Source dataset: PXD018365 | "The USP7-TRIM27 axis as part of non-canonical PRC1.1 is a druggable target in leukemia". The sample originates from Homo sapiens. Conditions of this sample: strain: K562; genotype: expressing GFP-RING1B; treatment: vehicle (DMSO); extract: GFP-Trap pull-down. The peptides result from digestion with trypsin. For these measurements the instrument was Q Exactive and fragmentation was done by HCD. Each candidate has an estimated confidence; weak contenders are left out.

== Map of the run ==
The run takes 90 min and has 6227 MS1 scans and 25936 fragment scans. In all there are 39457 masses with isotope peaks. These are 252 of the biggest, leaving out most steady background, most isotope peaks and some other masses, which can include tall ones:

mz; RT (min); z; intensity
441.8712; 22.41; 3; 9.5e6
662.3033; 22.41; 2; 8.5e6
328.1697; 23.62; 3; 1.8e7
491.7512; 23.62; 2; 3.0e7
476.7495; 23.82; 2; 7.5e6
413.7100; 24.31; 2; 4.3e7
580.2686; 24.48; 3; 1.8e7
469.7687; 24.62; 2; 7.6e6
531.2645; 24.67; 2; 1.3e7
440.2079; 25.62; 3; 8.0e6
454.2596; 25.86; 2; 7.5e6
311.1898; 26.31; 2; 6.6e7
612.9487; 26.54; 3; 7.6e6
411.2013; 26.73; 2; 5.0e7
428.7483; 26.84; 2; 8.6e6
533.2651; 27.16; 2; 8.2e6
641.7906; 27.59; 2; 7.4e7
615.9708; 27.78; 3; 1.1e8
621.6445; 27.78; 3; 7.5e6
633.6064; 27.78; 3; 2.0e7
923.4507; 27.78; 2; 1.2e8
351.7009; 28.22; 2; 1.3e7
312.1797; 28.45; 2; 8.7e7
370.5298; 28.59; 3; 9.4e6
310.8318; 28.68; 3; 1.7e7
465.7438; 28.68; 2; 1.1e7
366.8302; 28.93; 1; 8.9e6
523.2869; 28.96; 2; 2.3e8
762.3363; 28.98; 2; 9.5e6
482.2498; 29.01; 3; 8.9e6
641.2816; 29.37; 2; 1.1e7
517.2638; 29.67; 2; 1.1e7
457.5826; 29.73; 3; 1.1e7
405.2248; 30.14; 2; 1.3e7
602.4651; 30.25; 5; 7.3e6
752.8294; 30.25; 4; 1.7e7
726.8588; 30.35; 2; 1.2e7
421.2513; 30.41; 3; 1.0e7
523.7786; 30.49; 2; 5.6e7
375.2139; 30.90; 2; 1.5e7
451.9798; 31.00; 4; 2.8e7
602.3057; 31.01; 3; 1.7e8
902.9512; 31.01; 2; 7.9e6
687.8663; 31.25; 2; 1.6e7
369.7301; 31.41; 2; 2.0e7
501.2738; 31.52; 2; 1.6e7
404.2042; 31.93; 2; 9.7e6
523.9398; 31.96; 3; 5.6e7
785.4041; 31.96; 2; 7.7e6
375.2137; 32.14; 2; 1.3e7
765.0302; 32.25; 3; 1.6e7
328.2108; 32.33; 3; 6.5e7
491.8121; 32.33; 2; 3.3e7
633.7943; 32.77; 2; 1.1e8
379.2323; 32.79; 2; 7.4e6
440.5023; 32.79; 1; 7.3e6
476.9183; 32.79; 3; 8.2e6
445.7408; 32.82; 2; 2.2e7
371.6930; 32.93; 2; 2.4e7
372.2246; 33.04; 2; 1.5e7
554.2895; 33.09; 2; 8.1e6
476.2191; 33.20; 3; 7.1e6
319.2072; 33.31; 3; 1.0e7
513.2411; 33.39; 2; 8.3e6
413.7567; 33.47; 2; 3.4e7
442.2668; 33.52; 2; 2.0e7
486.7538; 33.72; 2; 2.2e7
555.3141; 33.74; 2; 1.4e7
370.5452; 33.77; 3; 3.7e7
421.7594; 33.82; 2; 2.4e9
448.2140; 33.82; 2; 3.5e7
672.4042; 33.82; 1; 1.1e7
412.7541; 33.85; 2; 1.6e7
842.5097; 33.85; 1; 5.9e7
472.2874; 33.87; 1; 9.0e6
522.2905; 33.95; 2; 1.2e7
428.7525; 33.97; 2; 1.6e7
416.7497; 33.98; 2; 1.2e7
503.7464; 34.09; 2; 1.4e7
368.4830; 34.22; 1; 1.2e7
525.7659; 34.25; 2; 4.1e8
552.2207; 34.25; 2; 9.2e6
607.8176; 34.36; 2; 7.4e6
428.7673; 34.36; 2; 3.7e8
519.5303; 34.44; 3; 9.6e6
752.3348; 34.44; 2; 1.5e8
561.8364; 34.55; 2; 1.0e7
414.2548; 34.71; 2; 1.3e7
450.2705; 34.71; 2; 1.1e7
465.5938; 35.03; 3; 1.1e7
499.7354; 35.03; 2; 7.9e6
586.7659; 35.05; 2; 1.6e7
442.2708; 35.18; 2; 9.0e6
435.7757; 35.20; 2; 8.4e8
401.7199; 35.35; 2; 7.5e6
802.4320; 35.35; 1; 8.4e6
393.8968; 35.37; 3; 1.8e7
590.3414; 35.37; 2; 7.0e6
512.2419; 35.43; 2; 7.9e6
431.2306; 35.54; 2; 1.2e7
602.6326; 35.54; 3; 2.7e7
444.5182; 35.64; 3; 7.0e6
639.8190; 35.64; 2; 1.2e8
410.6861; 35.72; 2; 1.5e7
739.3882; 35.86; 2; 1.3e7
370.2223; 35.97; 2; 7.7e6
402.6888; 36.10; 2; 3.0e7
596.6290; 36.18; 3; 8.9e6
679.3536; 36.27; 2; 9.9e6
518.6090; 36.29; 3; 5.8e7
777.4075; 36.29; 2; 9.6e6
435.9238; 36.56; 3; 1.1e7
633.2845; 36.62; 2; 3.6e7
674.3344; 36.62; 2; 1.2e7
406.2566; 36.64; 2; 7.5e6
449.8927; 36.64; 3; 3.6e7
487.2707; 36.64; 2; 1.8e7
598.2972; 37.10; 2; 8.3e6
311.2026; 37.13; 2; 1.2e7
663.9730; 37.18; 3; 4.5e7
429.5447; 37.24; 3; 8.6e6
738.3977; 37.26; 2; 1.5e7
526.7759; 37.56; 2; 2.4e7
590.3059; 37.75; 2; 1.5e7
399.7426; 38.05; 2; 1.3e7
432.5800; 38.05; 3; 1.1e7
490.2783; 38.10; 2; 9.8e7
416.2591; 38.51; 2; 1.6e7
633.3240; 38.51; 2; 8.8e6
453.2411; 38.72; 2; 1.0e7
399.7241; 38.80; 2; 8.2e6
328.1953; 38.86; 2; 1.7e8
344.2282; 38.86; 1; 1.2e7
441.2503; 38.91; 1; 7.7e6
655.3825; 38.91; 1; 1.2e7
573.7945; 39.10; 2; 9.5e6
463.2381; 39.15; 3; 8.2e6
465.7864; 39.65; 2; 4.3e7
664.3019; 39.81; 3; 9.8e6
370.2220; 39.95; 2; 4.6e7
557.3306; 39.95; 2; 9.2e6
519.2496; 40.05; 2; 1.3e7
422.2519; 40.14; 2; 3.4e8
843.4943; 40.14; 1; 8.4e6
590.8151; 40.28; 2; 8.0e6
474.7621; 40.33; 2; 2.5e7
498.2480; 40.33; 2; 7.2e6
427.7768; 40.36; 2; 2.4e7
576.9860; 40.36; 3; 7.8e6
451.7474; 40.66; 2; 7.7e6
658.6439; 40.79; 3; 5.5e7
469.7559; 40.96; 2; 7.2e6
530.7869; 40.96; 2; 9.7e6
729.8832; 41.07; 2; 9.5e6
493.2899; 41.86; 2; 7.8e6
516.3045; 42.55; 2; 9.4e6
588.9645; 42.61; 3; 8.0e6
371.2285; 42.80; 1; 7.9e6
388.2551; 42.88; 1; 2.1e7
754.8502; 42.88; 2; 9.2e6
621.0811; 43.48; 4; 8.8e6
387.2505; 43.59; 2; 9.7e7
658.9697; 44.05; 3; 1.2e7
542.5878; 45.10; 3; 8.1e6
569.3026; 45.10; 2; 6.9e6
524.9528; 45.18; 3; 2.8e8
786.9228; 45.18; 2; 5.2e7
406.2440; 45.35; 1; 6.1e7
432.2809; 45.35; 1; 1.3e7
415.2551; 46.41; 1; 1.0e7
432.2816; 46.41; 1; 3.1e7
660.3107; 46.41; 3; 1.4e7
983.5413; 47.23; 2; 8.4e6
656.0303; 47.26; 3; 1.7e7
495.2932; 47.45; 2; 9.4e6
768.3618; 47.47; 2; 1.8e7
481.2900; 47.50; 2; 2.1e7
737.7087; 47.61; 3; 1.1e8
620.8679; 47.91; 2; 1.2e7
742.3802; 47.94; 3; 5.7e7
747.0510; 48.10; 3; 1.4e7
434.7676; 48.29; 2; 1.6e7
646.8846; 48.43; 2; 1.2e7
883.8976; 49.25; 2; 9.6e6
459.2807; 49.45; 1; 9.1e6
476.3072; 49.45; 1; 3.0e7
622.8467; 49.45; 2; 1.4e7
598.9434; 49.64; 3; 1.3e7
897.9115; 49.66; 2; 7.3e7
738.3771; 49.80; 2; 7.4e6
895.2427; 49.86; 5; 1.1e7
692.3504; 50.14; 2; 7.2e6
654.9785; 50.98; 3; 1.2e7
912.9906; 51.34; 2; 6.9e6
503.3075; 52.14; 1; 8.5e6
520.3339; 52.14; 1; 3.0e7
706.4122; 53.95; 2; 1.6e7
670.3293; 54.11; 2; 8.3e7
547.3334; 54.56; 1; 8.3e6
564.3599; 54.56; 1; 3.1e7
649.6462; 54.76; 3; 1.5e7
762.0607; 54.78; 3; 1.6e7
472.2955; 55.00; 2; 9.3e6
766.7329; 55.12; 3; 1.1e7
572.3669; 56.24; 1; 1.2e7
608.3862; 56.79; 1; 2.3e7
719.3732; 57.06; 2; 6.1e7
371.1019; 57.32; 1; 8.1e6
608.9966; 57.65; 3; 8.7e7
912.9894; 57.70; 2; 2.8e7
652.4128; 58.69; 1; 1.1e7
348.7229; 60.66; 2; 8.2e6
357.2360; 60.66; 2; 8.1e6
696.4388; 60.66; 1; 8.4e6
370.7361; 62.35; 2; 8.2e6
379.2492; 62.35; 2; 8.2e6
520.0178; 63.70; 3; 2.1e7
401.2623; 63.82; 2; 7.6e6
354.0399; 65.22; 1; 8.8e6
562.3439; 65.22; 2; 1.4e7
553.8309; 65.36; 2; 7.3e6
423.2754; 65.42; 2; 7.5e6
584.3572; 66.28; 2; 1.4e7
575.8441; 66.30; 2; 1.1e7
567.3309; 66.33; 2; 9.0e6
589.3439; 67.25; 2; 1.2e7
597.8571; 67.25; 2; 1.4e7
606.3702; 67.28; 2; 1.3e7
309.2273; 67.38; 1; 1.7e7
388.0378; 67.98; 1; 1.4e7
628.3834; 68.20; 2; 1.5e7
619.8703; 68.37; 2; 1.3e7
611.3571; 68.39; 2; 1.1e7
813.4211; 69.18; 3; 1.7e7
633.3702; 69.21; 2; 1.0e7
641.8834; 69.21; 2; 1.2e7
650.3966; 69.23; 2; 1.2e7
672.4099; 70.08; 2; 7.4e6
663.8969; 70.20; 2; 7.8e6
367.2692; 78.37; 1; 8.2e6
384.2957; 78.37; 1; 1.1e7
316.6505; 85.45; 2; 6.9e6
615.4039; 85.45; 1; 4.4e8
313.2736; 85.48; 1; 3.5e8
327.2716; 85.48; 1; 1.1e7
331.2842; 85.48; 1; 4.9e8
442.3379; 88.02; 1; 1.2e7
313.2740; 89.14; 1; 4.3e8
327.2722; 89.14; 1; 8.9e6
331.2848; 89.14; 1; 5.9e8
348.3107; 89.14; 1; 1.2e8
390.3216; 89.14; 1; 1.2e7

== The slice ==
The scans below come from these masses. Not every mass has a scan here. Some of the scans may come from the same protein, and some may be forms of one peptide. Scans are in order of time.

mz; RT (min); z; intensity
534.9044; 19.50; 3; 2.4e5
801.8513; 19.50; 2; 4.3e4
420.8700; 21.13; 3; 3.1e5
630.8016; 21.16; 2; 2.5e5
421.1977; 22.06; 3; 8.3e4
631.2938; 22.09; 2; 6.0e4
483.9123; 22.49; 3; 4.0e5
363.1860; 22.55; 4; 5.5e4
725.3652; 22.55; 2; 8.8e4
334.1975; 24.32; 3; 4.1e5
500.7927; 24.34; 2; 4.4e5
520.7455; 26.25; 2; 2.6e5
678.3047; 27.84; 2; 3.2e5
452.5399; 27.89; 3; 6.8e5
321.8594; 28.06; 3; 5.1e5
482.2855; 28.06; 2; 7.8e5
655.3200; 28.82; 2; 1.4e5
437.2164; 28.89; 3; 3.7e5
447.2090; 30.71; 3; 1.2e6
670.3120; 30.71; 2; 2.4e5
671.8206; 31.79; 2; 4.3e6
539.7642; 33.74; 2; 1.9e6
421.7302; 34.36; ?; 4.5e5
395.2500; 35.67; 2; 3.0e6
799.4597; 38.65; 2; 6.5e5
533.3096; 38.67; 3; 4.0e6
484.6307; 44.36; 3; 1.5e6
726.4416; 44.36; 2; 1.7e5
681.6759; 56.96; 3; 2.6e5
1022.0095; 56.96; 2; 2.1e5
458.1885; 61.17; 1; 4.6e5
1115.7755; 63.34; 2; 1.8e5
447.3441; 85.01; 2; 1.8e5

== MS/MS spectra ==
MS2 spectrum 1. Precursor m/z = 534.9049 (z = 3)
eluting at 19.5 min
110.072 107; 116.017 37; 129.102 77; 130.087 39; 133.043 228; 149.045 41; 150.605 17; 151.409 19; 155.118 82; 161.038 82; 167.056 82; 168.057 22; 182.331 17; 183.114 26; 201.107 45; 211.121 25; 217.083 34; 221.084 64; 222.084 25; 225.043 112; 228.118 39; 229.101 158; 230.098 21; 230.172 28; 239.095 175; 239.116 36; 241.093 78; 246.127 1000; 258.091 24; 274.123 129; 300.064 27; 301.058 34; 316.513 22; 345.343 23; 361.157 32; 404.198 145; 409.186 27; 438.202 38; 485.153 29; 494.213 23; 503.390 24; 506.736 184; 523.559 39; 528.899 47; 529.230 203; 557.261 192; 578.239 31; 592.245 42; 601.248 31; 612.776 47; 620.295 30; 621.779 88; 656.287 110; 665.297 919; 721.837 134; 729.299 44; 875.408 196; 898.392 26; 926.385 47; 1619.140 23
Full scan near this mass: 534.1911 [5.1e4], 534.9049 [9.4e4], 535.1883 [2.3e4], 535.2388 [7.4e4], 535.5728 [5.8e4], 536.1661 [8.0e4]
Candidate: C[+57.0215]LSETHGEREPC[+57.0215]K
Confidence: 99%
Interpreted peaks: 110.072: imm H, 129.102: y(1)-H2O+, 130.087: y(1)-NH3+, 133.043: a(1)+, 211.121: internal TH-CO, 217.083: internal SE, 230.098: internal PC[+57.0215]-CO, 239.116: internal TH, 246.127: a(2)+, 258.091: internal PC[+57.0215], 274.123: b(2)+, 361.157: b(3)+, 404.198: y(3)+, 438.202: y(7)++, 506.736: y(8)++, 528.899: prec-H2O+++, 529.230: prec-NH3+++, 557.261: y(9)++, 612.776: y(10)-H2O++, 621.779: y(10)++, 656.287: y(11)-H2O++, 665.297: y(11)++, 721.837: y(12)++, 875.408: y(7)+

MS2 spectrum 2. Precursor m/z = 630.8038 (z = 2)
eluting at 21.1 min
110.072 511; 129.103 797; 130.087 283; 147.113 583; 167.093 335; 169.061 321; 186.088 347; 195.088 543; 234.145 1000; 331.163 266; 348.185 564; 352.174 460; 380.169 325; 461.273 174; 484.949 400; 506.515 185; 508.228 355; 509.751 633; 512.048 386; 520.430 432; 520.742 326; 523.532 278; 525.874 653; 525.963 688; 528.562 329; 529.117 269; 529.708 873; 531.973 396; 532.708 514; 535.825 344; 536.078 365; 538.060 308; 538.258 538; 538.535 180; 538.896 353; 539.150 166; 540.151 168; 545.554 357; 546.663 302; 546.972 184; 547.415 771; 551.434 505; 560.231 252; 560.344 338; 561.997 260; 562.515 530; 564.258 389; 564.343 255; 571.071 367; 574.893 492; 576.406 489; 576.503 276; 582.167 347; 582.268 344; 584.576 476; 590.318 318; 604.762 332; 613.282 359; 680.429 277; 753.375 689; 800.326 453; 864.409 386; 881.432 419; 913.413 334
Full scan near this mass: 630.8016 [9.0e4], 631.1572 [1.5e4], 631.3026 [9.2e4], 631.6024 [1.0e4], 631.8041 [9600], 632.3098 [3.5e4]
Candidate: GQGHQYELNSK
Confidence: 99%
Interpreted peaks: 110.072: imm H, 129.103: y(1)-H2O+, 130.087: y(1)-NH3+, 147.113: y(1)+, 169.061: b(2)-NH3+, 186.088: b(2)+, 234.145: y(2)+, 331.163: y(3)-NH3+, 348.185: y(3)+, 352.174: a(4)+, 380.169: b(4)+, 461.273: y(4)+, 508.228: b(5)+, 509.751: y(8)++, 538.258: y(9)++, 590.318: y(5)+, 753.375: y(6)+, 800.326: b(7)+, 864.409: y(7)-NH3+, 881.432: y(7)+, 913.413: b(8)+

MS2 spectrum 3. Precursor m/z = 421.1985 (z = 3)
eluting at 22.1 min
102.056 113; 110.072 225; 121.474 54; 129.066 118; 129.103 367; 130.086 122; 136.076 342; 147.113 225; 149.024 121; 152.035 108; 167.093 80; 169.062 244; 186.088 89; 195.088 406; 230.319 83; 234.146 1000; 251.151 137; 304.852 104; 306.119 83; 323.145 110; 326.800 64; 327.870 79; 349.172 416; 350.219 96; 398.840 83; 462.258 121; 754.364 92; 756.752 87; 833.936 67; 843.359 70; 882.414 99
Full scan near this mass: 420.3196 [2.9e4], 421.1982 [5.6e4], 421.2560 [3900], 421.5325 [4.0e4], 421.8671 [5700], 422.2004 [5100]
Relative to scan 2, this peptide measures about 0.98 Da heavier. The peaks in common include scan 2's b(2)+, y(1)+ and y(2)+. Moved by the same mass: that scan's y(3)+ to 349.172, y(4)+ to 462.258, y(6)+ to 754.364.
Candidate: GQGHQYELN[+0.9840]SK
Confidence: 99%
Interpreted peaks: 102.056: imm E, 110.072: imm H, 129.103: y(1)-H2O+, 130.086: y(1)-NH3+, 136.076: imm Y, 147.113: y(1)+, 167.093: internal GH-CO, 169.062: b(2)-NH3+, 186.088: b(2)+, 195.088: internal GH, 234.146: y(2)+, 323.145: internal QGH, 349.172: y(3)+, 462.258: y(4)+, 754.364: y(6)+

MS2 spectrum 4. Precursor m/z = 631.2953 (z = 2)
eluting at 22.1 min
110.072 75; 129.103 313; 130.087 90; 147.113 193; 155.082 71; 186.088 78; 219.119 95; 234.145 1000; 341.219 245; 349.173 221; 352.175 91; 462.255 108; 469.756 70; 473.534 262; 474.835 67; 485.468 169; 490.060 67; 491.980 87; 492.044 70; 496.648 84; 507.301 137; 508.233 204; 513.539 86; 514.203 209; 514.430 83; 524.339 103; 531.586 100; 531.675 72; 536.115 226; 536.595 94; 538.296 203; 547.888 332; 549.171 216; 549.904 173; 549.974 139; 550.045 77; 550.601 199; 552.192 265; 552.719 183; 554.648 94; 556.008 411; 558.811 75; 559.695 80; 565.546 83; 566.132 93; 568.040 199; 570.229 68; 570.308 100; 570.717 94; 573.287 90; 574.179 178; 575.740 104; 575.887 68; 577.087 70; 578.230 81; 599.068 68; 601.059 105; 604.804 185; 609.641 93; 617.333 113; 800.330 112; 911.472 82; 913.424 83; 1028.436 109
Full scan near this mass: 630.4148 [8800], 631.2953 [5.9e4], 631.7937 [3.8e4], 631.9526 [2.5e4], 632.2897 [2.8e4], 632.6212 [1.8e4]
The same neutral mass as scan 3, in a different charge state and at about the same time. The peaks in common include scan 3's b(2)+, y(1)+, y(2)+, y(3)+ and y(4)+.
Candidate: GQGHQYELN[+0.9840]SK
Confidence: 99%
Interpreted peaks: 110.072: imm H, 129.103: y(1)-H2O+, 130.087: y(1)-NH3+, 147.113: y(1)+, 186.088: b(2)+, 234.145: y(2)+, 349.173: y(3)+, 462.255: y(4)+, 508.233: b(5)+, 573.287: y(5)-H2O+, 800.330: b(7)+, 913.424: b(8)+, 1028.436: b(9)+

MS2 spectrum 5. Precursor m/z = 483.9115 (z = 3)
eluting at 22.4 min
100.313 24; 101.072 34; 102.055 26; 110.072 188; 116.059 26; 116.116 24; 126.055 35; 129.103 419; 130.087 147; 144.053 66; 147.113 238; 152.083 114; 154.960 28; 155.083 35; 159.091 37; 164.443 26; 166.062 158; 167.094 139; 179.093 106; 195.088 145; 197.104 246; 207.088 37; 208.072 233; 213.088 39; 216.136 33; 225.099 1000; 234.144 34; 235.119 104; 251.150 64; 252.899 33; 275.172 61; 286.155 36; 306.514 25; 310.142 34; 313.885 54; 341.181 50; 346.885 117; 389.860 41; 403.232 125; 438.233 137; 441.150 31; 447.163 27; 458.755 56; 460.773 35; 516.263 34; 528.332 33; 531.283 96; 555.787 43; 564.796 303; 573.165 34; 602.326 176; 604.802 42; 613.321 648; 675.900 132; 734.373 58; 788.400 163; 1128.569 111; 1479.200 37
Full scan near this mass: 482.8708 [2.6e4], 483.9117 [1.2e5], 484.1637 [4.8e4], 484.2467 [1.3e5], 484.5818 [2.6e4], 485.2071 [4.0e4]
Candidate: SHPPDKWAQGAGAK
Confidence: 99%
Interpreted peaks: 101.072: imm Q, 110.072: imm H, 129.103: y(1)-H2O+, 130.087: y(1)-NH3+, 147.113: y(1)+, 159.091: imm W, 197.104: a(2)+, 207.088: b(2)-H2O+, 213.088: internal PD, 225.099: b(2)+, 235.119: internal HP, 275.172: y(3)+, 310.142: internal PPD, 341.181: internal PDK, 403.232: y(5)+, 438.233: internal PPDK, 458.755: y(9)++, 516.263: y(10)++, 531.283: y(6)+, 555.787: y(11)-H2O++, 564.796: y(11)++, 602.326: y(7)+, 604.802: y(12)-NH3++, 613.321: y(12)++, 788.400: y(8)+, 1128.569: y(11)+

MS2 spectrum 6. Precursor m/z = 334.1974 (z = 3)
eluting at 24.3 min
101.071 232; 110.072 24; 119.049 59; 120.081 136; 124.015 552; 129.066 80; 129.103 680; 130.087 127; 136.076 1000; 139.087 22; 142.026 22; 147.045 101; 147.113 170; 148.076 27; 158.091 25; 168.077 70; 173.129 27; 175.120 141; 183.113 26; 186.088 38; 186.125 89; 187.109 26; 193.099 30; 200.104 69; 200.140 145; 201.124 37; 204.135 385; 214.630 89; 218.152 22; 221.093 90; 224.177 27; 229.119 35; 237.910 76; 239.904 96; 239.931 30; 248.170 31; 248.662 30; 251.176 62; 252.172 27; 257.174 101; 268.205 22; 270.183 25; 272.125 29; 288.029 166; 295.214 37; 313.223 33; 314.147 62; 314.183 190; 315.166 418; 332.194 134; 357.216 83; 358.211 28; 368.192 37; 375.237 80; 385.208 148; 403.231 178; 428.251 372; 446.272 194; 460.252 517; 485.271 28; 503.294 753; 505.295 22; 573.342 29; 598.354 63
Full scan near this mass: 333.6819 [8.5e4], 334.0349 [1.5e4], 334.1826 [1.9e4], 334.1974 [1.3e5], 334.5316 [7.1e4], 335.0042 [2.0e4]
Candidate: AKLDLGAQGK
Confidence: 99%
Interpreted peaks: 101.071: imm Q, 129.103: y(1)-H2O+, 130.087: y(1)-NH3+, 147.113: y(1)+, 183.113: b(2)-NH3+, 186.125: y(2)-H2O+, 187.109: y(2)-NH3+, 200.140: b(2)+, 204.135: y(2)+, 214.630: b(4)++, 295.214: b(3)-H2O+, 313.223: b(3)+, 314.147: internal GAQG, 314.183: y(3)-H2O+, 315.166: y(3)-NH3+, 332.194: y(3)+, 357.216: internal KLD, 403.231: y(4)+, 428.251: b(4)+, 460.252: y(5)+, 573.342: y(6)+, 598.354: b(6)+

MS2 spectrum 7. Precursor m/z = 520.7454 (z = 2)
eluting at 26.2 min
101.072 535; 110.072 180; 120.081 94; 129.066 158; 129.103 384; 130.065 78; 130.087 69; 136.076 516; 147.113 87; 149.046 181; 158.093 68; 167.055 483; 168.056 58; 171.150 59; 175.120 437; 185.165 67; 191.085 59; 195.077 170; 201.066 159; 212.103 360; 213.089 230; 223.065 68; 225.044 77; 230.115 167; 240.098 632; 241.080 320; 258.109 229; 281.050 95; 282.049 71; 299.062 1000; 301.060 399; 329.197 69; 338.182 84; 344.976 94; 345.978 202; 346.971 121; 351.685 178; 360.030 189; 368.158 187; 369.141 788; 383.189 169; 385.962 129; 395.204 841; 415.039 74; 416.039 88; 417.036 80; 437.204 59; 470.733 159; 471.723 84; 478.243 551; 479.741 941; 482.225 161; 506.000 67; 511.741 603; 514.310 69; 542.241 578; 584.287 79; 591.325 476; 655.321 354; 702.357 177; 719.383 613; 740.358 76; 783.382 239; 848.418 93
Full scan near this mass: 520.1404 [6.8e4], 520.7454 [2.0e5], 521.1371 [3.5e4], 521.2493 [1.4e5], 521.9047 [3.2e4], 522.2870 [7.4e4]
Candidate: QEQLM[+15.9949]GYR
Confidence: 99%
Interpreted peaks: 101.072: a(1)+, 136.076: imm Y, 158.093: y(1)-NH3+, 175.120: y(1)+, 230.115: a(2)+, 240.098: b(2)-H2O+, 241.080: b(2)-NH3+, 258.109: b(2)+, 338.182: y(2)+, 368.158: b(3)-H2O+, 369.141: b(3)-NH3+, 395.204: y(3)+, 478.243: y(4)-CH4SO+, 482.225: b(4)-NH3+, 511.741: prec-H2O++, 542.241: y(4)+, 591.325: y(5)-CH4SO+, 655.321: y(5)+, 719.383: y(6)-CH4SO+, 783.382: y(6)+

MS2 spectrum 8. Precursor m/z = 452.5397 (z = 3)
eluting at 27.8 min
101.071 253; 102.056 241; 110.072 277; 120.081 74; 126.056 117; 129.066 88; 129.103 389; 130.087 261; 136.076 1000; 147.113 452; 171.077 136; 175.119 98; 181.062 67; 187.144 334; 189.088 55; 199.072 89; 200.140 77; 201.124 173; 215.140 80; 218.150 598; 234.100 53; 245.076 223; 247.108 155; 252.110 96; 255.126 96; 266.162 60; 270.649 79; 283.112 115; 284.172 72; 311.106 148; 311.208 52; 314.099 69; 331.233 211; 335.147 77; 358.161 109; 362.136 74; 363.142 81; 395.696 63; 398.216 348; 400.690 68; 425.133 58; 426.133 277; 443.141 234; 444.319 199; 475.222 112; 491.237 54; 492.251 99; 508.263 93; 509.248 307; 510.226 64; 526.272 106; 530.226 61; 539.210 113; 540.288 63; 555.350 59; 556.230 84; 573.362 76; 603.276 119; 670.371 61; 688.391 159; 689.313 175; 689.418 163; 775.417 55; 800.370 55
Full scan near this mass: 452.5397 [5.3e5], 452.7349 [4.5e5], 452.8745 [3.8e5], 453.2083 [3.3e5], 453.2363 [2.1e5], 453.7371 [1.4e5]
Candidate: M[+15.9949]YDLQYQGGHK
Confidence: 99%
Interpreted peaks: 101.071: imm Q, 110.072: imm H, 129.103: y(1)-H2O+, 130.087: y(1)-NH3+, 136.076: imm Y, 147.113: y(1)+, 247.108: b(2)-CH4SO+, 252.110: internal GGH, 255.126: y(5)-NH3++, 266.162: y(2)-H2O+, 283.112: a(2)+, 284.172: y(2)+, 311.106: b(2)+, 362.136: b(3)-CH4SO+, 398.216: y(4)+, 400.690: y(7)-NH3++, 426.133: b(3)+, 475.222: b(4)-CH4SO+, 509.248: y(5)-NH3+, 526.272: y(5)+, 603.276: b(5)-CH4SO+, 800.370: y(7)-NH3+

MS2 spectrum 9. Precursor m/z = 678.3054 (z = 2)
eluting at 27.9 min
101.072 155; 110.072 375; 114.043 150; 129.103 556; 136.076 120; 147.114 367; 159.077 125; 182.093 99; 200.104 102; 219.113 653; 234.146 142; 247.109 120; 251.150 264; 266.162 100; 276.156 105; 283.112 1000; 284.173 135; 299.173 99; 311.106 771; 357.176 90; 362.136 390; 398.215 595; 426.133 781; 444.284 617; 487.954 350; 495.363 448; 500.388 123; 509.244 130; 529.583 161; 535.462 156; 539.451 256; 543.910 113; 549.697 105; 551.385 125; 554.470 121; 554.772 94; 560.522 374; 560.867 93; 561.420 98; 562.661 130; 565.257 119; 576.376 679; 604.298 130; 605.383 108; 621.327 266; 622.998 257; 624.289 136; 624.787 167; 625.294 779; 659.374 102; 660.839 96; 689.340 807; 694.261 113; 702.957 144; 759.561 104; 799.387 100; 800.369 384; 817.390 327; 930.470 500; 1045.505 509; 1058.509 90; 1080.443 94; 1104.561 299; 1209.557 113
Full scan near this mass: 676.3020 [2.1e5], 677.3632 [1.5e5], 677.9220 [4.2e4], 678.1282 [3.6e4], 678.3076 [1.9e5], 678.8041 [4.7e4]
Same neutral mass as scan 8, in a different charge state and at about the same time. Shared peaks include scan 8's b(2)+, b(3)+, y(1)+, y(2)+ and y(4)+.
Candidate: M[+15.9949]YDLQYQGGHK
Confidence: 99%
Interpreted peaks: 101.072: imm Q, 110.072: imm H, 129.103: y(1)-H2O+, 136.076: imm Y, 147.114: y(1)+, 247.109: b(2)-CH4SO+, 266.162: y(2)-H2O+, 283.112: a(2)+, 284.173: y(2)+, 311.106: b(2)+, 357.176: internal DLQ, 362.136: b(3)-CH4SO+, 398.215: y(4)+, 426.133: b(3)+, 509.244: y(5)-NH3+, 689.340: y(6)+, 800.369: y(7)-NH3+, 817.390: y(7)+, 930.470: y(8)+, 1045.505: y(9)+

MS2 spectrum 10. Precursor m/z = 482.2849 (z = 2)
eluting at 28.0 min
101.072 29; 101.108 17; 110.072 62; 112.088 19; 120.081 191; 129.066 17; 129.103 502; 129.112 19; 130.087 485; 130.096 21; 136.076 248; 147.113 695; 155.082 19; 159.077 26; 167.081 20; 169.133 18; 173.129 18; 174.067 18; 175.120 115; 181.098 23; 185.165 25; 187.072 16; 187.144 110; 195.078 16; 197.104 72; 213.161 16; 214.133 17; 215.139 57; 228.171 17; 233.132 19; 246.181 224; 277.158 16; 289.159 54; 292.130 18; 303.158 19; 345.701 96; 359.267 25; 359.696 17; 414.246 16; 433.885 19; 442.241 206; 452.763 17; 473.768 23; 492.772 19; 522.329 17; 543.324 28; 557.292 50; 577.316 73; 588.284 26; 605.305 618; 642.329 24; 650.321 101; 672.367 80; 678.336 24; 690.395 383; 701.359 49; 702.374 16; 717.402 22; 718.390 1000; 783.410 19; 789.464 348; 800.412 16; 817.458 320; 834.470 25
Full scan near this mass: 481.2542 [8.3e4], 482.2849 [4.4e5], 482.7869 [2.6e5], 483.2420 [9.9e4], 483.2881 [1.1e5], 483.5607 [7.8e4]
Candidate: GRVEYLVK
Confidence: 99%
Interpreted peaks: 101.108: imm K, 112.088: imm R-NH3, 129.103: y(1)-H2O+, 129.112: imm R, 130.087: y(1)-NH3+, 136.076: imm Y, 147.113: y(1)+, 185.165: internal LV-CO, 197.104: b(2)-NH3+, 213.161: internal LV, 214.133: b(2)+, 228.171: y(2)-H2O+, 246.181: y(2)+, 303.158: b(5)++, 359.267: y(3)+, 359.696: b(6)++, 414.246: a(4)+, 442.241: b(4)+, 473.768: prec-NH3++, 522.329: y(4)+, 588.284: b(5)-NH3+, 605.305: b(5)+, 690.395: a(6)+, 701.359: b(6)-NH3+, 718.390: b(6)+, 789.464: a(7)+, 817.458: b(7)+

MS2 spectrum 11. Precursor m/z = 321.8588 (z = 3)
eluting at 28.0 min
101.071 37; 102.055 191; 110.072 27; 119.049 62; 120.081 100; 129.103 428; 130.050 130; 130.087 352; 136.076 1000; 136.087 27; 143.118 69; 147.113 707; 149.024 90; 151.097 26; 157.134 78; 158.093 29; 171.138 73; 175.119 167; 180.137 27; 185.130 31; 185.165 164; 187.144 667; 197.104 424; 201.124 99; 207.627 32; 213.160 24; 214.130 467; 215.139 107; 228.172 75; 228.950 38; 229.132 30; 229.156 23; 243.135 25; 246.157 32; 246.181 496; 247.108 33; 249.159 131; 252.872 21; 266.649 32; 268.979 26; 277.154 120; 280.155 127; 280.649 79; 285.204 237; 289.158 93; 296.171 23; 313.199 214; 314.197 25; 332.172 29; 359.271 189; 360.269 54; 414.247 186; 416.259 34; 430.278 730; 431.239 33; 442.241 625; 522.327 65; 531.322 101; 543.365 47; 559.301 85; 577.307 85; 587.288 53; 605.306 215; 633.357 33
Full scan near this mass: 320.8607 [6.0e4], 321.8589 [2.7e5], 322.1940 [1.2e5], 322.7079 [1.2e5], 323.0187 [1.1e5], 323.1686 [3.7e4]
Same neutral mass as scan 10, in a different charge state and at about the same time. Shared peaks include scan 10's b(2)+, b(4)+, b(5)+, y(1)+, y(2)+ and y(4)+.
Candidate: GRVEYLVK
Confidence: 99%
Interpreted peaks: 102.055: imm E, 129.103: y(1)-H2O+, 130.087: y(1)-NH3+, 136.076: imm Y, 147.113: y(1)+, 180.137: y(3)++, 185.165: internal LV-CO, 197.104: b(2)-NH3+, 213.160: internal LV, 214.130: b(2)+, 228.172: y(2)-H2O+, 229.156: y(2)-NH3+, 246.181: y(2)+, 249.159: internal YL-CO, 277.154: internal YL, 285.204: a(3)+, 296.171: b(3)-NH3+, 313.199: b(3)+, 414.247: a(4)+, 442.241: b(4)+, 522.327: y(4)+, 577.307: a(5)+, 605.306: b(5)+, 633.357: y(5)-H2O+

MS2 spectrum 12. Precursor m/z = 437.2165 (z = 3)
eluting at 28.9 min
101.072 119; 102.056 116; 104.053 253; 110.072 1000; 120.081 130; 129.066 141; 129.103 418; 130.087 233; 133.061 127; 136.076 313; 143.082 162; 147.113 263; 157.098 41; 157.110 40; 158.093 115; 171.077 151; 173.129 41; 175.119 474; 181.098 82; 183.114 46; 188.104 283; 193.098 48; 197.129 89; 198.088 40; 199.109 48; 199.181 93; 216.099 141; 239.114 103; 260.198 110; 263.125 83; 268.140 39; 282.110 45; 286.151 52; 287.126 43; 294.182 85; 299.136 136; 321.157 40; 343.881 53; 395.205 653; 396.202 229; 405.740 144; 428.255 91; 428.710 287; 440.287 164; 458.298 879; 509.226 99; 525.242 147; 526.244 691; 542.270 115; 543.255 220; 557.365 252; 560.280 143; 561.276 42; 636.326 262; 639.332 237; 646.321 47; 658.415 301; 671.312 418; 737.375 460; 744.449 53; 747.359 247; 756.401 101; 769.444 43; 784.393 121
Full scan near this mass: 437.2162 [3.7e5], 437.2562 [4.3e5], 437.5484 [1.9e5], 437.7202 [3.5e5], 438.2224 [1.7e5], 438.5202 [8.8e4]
Candidate: ERQEQLMGYR
Confidence: 99%
Interpreted peaks: 101.072: imm Q, 102.056: a(1)+, 104.053: imm M, 136.076: imm Y, 157.110: y(1)-H2O+, 158.093: y(1)-NH3+, 175.119: y(1)+, 263.125: b(4)-H2O++, 268.140: b(2)-H2O+, 286.151: b(2)+, 321.157: y(2)-NH3+, 395.205: y(3)+, 396.202: b(3)-H2O+, 525.242: b(4)-H2O+, 526.244: y(4)+, 542.270: internal RQEQ, 543.255: b(4)+, 639.332: y(5)+, 671.312: b(5)+, 756.401: a(6)+, 784.393: b(6)+

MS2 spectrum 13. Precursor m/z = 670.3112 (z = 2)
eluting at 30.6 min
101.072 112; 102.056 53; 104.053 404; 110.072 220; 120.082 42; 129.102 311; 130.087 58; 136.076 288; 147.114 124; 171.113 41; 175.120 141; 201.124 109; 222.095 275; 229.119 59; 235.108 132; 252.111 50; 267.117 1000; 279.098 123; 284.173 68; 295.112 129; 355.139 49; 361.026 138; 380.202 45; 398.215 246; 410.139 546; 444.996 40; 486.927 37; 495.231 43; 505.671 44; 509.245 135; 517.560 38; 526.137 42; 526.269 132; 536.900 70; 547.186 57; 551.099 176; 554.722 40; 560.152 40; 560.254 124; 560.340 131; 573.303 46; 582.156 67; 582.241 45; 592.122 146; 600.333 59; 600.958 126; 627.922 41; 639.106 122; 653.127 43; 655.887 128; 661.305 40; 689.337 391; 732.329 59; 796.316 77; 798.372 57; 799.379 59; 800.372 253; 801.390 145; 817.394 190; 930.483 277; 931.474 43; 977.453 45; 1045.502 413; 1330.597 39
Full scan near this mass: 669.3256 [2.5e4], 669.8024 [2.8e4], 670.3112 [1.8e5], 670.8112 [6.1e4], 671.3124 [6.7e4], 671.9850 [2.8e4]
Relative to scan 9, the neutral mass is about 15.99 Da lighter. The peaks in common include scan 9's y(1)+, y(2)+, y(4)+, y(6)+, y(7)+, y(8)+ and y(9)+. Moved by the same mass: scan 9's b(2)+ to 295.112, b(3)+ to 410.139.
Candidate: MYDLQYQGGHK
Confidence: 99%
Interpreted peaks: 101.072: imm Q, 104.053: imm M, 110.072: imm H, 129.102: y(1)-H2O+, 130.087: y(1)-NH3+, 136.076: imm Y, 147.114: y(1)+, 201.124: internal DL-CO, 229.119: internal DL, 252.111: internal GGH, 267.117: a(2)+, 279.098: internal YD, 284.173: y(2)+, 295.112: b(2)+, 380.202: y(4)-H2O+, 398.215: y(4)+, 410.139: b(3)+, 509.245: y(5)-NH3+, 526.269: y(5)+, 661.305: prec-H2O++, 689.337: y(6)+, 800.372: y(7)-NH3+, 817.394: y(7)+, 930.483: y(8)+, 1045.502: y(9)+

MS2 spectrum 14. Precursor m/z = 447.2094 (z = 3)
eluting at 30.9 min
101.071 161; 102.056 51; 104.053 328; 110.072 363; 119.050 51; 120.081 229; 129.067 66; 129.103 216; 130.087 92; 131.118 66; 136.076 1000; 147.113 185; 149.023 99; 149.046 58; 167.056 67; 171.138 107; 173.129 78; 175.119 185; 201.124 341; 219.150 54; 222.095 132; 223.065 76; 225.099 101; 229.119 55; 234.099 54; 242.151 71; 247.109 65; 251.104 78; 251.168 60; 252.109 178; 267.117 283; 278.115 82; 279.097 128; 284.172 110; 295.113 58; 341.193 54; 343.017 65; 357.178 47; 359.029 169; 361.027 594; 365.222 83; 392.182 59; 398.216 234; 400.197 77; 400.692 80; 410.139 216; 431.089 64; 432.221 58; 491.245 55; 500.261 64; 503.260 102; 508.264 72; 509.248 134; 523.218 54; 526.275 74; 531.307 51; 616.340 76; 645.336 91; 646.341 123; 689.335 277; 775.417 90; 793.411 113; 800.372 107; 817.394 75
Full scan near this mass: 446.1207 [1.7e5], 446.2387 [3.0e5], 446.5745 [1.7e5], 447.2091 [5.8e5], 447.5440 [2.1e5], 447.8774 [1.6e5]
The same neutral mass as scan 13, at another charge and at about the same time. Recurring here: that scan's b(2)+, b(3)+, y(1)+, y(2)+, y(4)+, y(5)+, y(6)+ and y(7)+.
Candidate: MYDLQYQGGHK
Confidence: 99%
Interpreted peaks: 101.071: imm Q, 104.053: imm M, 110.072: imm H, 129.103: y(1)-H2O+, 130.087: y(1)-NH3+, 136.076: imm Y, 147.113: y(1)+, 201.124: internal DL-CO, 229.119: internal DL, 242.151: internal LQ, 251.104: internal YD-CO, 252.109: internal GGH, 267.117: a(2)+, 279.097: internal YD, 284.172: y(2)+, 295.113: b(2)+, 341.193: y(3)+, 357.178: internal DLQ, 392.182: internal YDL, 398.216: y(4)+, 400.692: y(7)-NH3++, 410.139: b(3)+, 509.248: y(5)-NH3+, 523.218: b(4)+, 526.275: y(5)+, 689.335: y(6)+, 800.372: y(7)-NH3+, 817.394: y(7)+

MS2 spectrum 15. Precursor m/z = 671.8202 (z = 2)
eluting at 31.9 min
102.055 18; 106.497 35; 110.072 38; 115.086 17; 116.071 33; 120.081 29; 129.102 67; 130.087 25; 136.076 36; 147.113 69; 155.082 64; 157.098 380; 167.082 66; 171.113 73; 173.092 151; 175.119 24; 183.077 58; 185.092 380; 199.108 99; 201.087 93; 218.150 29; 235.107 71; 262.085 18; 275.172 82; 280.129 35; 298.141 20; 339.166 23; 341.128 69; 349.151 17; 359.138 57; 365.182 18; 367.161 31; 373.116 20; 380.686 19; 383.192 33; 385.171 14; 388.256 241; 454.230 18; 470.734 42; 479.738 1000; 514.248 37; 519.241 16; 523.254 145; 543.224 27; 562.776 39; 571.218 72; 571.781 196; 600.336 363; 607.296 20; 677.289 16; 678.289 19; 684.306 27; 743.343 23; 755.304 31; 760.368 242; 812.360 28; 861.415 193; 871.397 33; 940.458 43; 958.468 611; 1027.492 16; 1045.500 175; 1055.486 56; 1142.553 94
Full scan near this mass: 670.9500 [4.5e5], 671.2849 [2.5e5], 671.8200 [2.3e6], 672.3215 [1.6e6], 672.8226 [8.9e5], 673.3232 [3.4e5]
Candidate: EAPSPTC[+57.0215]PDLGAK
Confidence: 99%
Interpreted peaks: 102.055: a(1)+, 129.102: y(1)-H2O+, 130.087: y(1)-NH3+, 147.113: y(1)+, 157.098: internal PS-CO, 167.082: internal PS-H2O, 171.113: internal LG, 173.092: a(2)+, 183.077: b(2)-H2O+, 185.092: internal PS, 199.108: internal PT, 201.087: b(2)+, 218.150: y(2)+, 262.085: internal TC[+57.0215], 275.172: y(3)+, 280.129: b(3)-H2O+, 298.141: b(3)+, 341.128: internal PTC[+57.0215]-H2O, 359.138: internal PTC[+57.0215], 367.161: b(4)-H2O+, 373.116: internal C[+57.0215]PD, 380.686: y(7)++, 383.192: internal PSPT, 385.171: b(4)+, 388.256: y(4)+, 454.230: internal PDLGA, 470.734: y(9)-H2O++, 479.738: y(9)++, 514.248: y(10)-H2O++, 523.254: y(10)++, 543.224: internal PSPTC[+57.0215], 562.776: y(11)-H2O++, 571.218: internal PTC[+57.0215]PD, 571.781: y(11)++, 600.336: y(6)+, 607.296: y(12)++, 684.306: internal PTC[+57.0215]PDL, 743.343: y(7)-NH3+, 760.368: y(7)+, 861.415: y(8)+, 940.458: y(9)-H2O+, 958.468: y(9)+, 1027.492: y(10)-H2O+, 1045.500: y(10)+, 1142.553: y(11)+

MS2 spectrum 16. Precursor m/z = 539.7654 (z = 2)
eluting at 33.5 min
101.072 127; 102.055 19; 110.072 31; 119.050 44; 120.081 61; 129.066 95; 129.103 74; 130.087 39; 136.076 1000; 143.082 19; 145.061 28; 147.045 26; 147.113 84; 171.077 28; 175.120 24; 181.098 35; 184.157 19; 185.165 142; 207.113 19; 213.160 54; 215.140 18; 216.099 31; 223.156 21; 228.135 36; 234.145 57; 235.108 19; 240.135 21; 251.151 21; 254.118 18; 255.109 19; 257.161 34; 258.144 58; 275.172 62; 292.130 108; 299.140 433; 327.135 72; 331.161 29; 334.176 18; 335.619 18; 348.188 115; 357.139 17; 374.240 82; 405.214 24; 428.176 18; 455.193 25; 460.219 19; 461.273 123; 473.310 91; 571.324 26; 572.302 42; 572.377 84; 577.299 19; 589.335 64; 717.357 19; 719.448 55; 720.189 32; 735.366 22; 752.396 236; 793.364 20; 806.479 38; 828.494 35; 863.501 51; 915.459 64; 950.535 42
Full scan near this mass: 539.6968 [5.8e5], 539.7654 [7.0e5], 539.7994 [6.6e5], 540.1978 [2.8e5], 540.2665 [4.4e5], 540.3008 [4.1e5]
Candidate: YYYQLNSK
Confidence: 99%
Interpreted peaks: 101.072: imm Q, 129.103: y(1)-H2O+, 130.087: y(1)-NH3+, 136.076: imm Y, 147.113: y(1)+, 228.135: internal LN, 234.145: y(2)+, 292.130: internal YQ, 299.140: a(2)+, 327.135: b(2)+, 331.161: y(3)-NH3+, 348.188: y(3)+, 405.214: internal YQL, 455.193: internal YYQ, 461.273: y(4)+, 571.324: y(5)-H2O+, 572.302: y(5)-NH3+, 589.335: y(5)+, 735.366: y(6)-NH3+, 752.396: y(6)+, 915.459: y(7)+
Apparently also in the isolation window: GASGSFVVVQK (2+, m/z 539.80): 129.066: b(2)+, 216.099: b(3)+, 275.172: y(2)+, 374.240: y(3)+, 473.310: y(4)+, 572.377: y(5)+, 719.448: y(6)+, 806.479: y(7)+, 863.501: y(8)+, 950.535: y(9)+

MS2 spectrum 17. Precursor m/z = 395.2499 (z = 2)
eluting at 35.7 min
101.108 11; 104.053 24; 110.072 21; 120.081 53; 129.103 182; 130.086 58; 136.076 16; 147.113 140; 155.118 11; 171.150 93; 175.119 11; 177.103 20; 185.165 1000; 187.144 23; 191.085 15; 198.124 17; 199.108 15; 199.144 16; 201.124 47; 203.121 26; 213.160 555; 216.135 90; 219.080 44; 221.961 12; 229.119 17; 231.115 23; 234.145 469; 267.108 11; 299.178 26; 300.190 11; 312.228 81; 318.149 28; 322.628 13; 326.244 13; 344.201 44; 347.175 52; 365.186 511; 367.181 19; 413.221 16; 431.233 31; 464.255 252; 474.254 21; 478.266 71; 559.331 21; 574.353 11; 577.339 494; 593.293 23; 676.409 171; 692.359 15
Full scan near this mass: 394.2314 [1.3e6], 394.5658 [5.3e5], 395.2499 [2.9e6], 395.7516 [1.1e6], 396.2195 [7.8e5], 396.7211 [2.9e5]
Candidate: IVIVMSK
Confidence: 99%
Interpreted peaks: 101.108: imm K, 104.053: imm M, 129.103: y(1)-H2O+, 130.086: y(1)-NH3+, 147.113: y(1)+, 185.165: a(2)+, 191.085: internal MS-CO, 203.121: internal VM-CO, 213.160: b(2)+, 216.135: y(2)-H2O+, 219.080: internal MS, 231.115: internal VM, 234.145: y(2)+, 312.228: internal VIV, 318.149: internal VMS, 326.244: b(3)+, 344.201: internal IVM, 347.175: y(3)-H2O+, 365.186: y(3)+, 431.233: internal IVMS, 464.255: y(4)+, 559.331: y(5)-H2O+, 577.339: y(5)+, 676.409: y(6)+

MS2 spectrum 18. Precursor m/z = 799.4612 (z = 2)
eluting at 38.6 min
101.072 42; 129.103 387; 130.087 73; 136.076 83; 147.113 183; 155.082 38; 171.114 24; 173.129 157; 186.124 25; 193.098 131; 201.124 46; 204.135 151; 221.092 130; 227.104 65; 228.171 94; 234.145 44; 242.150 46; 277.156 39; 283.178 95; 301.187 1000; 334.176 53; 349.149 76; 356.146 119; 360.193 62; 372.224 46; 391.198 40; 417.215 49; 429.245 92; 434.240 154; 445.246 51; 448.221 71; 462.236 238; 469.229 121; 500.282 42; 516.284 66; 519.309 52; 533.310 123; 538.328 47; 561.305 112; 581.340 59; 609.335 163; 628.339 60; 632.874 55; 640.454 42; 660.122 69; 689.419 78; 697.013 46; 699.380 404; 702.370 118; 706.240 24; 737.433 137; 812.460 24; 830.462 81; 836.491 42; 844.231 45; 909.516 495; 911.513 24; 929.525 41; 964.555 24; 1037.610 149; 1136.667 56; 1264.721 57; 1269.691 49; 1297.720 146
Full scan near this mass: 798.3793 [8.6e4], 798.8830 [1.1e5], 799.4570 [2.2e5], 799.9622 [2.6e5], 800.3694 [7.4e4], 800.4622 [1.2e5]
Candidate: GYLGAVKPLAGAAGAPGK
Confidence: 99%
Interpreted peaks: 129.103: y(1)-H2O+, 130.087: y(1)-NH3+, 136.076: imm Y, 147.113: y(1)+, 155.082: internal PG, 171.114: internal LG, 186.124: y(2)-H2O+, 193.098: a(2)+, 204.135: y(2)+, 221.092: b(2)+, 228.171: internal VK, 242.150: internal LGA, 277.156: internal YL, 283.178: y(3)-H2O+, 301.187: y(3)+, 334.176: b(3)+, 372.224: y(4)+, 391.198: b(4)+, 429.245: y(5)+, 434.240: a(5)+, 462.236: b(5)+, 500.282: y(6)+, 519.309: y(12)++, 533.310: a(6)+, 561.305: b(6)+, 628.339: y(8)+, 632.874: y(15)++, 689.419: y(16)++, 699.380: y(9)+, 812.460: y(10)+, 909.516: y(11)+, 1037.610: y(12)+, 1136.667: y(13)+, 1297.720: b(15)+

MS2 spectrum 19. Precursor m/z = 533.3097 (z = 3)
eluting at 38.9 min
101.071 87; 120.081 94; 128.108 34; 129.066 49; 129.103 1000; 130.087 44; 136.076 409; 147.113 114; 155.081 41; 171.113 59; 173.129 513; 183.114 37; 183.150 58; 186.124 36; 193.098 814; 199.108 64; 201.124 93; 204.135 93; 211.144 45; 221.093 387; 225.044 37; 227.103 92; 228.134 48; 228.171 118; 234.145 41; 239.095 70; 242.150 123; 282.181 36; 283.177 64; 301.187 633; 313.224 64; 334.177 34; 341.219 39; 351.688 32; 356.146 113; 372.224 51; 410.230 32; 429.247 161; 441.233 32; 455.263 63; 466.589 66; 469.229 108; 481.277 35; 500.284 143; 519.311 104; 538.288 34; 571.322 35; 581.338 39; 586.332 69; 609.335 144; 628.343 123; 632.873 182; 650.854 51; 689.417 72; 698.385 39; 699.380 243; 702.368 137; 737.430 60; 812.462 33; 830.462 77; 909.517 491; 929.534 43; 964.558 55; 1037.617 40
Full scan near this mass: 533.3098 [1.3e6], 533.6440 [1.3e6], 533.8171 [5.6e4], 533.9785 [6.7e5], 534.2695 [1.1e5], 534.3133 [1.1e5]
The same neutral mass as scan 18, in a different charge state and at about the same time. Recurring here: that scan's y(8)+, y(9)+, y(10)+, y(11)+, y(12)+, y(12)++, y(15)++ and y(16)++.
Candidate: GYLGAVKPLAGAAGAPGK
Confidence: 99%
Interpreted peaks: 101.071: internal GA-CO, 129.066: internal GA, 129.103: y(1)-H2O+, 130.087: y(1)-NH3+, 136.076: imm Y, 147.113: y(1)+, 155.081: internal PG, 171.113: internal LG, 183.150: internal PL-CO, 186.124: y(2)-H2O+, 193.098: a(2)+, 204.135: y(2)+, 211.144: internal PL, 221.093: b(2)+, 228.134: internal GAV, 228.171: internal VK, 242.150: internal LGA, 282.181: internal PLA, 283.177: y(3)-H2O+, 301.187: y(3)+, 334.177: b(3)+, 341.219: internal LGAV, 372.224: y(4)+, 429.247: y(5)+, 455.263: y(11)++, 481.277: internal PLAGAA, 500.284: y(6)+, 519.311: y(12)++, 571.322: y(7)+, 628.343: y(8)+, 632.873: y(15)++, 689.417: y(16)++, 699.380: y(9)+, 812.462: y(10)+, 909.517: y(11)+, 1037.617: y(12)+

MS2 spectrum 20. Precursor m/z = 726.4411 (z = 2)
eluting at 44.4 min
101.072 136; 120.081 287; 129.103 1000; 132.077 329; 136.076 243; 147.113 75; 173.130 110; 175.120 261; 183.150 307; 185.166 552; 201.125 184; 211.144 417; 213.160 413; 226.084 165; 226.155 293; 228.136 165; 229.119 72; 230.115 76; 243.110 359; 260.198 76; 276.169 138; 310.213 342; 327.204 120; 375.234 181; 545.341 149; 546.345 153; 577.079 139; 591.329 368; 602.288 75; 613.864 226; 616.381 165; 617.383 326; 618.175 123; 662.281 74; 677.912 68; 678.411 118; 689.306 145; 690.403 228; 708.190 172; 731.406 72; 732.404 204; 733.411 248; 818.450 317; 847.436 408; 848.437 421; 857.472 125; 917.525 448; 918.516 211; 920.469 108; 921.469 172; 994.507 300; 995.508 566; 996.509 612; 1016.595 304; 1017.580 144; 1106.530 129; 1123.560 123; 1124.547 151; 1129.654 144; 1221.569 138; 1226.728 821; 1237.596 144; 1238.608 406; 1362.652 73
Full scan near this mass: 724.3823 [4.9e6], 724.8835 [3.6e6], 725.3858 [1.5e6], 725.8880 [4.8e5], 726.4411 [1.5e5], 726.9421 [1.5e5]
Candidate: PKPLVVQVPTFAR
Confidence: 99%
Interpreted peaks: 101.072: imm Q, 120.081: imm F, 175.120: y(1)+, 226.155: b(2)+, 310.213: internal PLV, 327.204: internal VVQ, 591.329: y(5)+, 613.864: y(11)++, 677.912: y(12)++, 690.403: y(6)+, 818.450: y(7)+, 917.525: y(8)+, 1016.595: y(9)+, 1129.654: y(10)+, 1226.728: y(11)+

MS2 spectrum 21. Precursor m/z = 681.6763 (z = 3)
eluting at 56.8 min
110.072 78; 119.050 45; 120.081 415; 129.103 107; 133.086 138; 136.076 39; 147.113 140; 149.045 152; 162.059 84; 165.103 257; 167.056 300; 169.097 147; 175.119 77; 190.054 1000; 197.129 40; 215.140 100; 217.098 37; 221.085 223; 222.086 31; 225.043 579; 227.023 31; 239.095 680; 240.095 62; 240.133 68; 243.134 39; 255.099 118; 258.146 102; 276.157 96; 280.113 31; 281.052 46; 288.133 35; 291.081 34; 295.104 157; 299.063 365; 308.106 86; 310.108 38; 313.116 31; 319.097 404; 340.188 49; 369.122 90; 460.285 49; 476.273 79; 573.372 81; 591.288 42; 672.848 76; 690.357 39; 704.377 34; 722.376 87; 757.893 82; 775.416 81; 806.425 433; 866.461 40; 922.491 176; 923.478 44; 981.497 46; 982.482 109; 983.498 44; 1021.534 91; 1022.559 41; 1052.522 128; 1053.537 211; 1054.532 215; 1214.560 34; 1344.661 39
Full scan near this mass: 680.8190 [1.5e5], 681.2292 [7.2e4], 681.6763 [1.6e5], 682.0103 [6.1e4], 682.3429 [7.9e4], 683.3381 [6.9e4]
Candidate: [+42.0106]-M[+15.9949]ELPAVGEHVFAVESIEK
Confidence: 99%
Interpreted peaks: 110.072: imm H, 120.081: imm F, 129.103: y(1)-H2O+, 147.113: y(1)+, 162.059: a(1)+, 190.054: b(1)+, 255.099: b(2)-CH4SO+, 258.146: y(2)-H2O+, 276.157: y(2)+, 319.097: b(2)+, 340.188: internal ELP, 476.273: y(4)+, 591.288: internal PAVGEH, 672.848: y(12)++, 704.377: y(6)+, 722.376: y(13)++, 757.893: y(14)++, 775.416: y(7)+, 806.425: y(15)++, 922.491: y(8)+, 1344.661: y(12)+

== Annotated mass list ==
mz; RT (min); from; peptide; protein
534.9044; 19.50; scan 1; C[+57.0215]LSETHGEREPC[+57.0215]K; CBX4
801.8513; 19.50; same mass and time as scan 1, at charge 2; C[+57.0215]LSETHGEREPC[+57.0215]K; CBX4
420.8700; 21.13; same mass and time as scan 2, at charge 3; GQGHQYELNSK; CBX4
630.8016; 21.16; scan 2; GQGHQYELNSK; CBX4
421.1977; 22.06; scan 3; GQGHQYELN[+0.9840]SK; CBX4
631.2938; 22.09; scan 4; GQGHQYELN[+0.9840]SK; CBX4
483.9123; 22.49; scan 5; SHPPDKWAQGAGAK; CBX4
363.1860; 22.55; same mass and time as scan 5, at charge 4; SHPPDKWAQGAGAK; CBX4
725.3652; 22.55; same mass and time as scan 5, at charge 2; SHPPDKWAQGAGAK; CBX4
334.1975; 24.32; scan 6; AKLDLGAQGK; CBX4
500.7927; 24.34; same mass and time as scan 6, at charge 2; AKLDLGAQGK; CBX4
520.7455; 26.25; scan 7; QEQLM[+15.9949]GYR; CBX4
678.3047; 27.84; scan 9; M[+15.9949]YDLQYQGGHK; CBX4
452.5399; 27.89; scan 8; M[+15.9949]YDLQYQGGHK; CBX4
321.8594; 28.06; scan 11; GRVEYLVK; CBX4
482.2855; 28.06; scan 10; GRVEYLVK; CBX4
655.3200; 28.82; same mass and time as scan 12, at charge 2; ERQEQLMGYR; CBX4
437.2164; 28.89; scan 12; ERQEQLMGYR; CBX4
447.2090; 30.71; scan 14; MYDLQYQGGHK; CBX4
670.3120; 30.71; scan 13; MYDLQYQGGHK; CBX4
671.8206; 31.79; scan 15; EAPSPTC[+57.0215]PDLGAK; CBX4
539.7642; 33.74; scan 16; YYYQLNSK; CBX4
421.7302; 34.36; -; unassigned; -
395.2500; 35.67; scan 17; IVIVMSK; CBX4 (or a close relative)
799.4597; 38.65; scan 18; GYLGAVKPLAGAAGAPGK; CBX4
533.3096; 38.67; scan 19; GYLGAVKPLAGAAGAPGK; CBX4
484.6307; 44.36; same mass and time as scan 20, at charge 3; PKPLVVQVPTFAR; CBX4
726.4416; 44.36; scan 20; PKPLVVQVPTFAR; CBX4
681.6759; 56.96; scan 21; [+42.0106]-M[+15.9949]ELPAVGEHVFAVESIEK; CBX4
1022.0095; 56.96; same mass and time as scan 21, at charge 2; [+42.0106]-M[+15.9949]ELPAVGEHVFAVESIEK; CBX4
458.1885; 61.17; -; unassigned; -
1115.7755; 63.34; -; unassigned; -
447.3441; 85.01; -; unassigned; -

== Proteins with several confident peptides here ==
- Scans 1, 2, 3, 4, 5, 6, 7, 8, 9, 10, 11, 12, 13, 14, 15, 16, 17, 18, 19, 20 and 21: 14 peptides of E3 SUMO-protein ligase CBX4 (CBX4, O00257). These scans cover residues 1-18, 24-31, 61-70, 76-88, 105-125, 150-157, 168-223, 262-268 and 413-425 of its 560 residues. 1 of the peptides could also come from a close relative.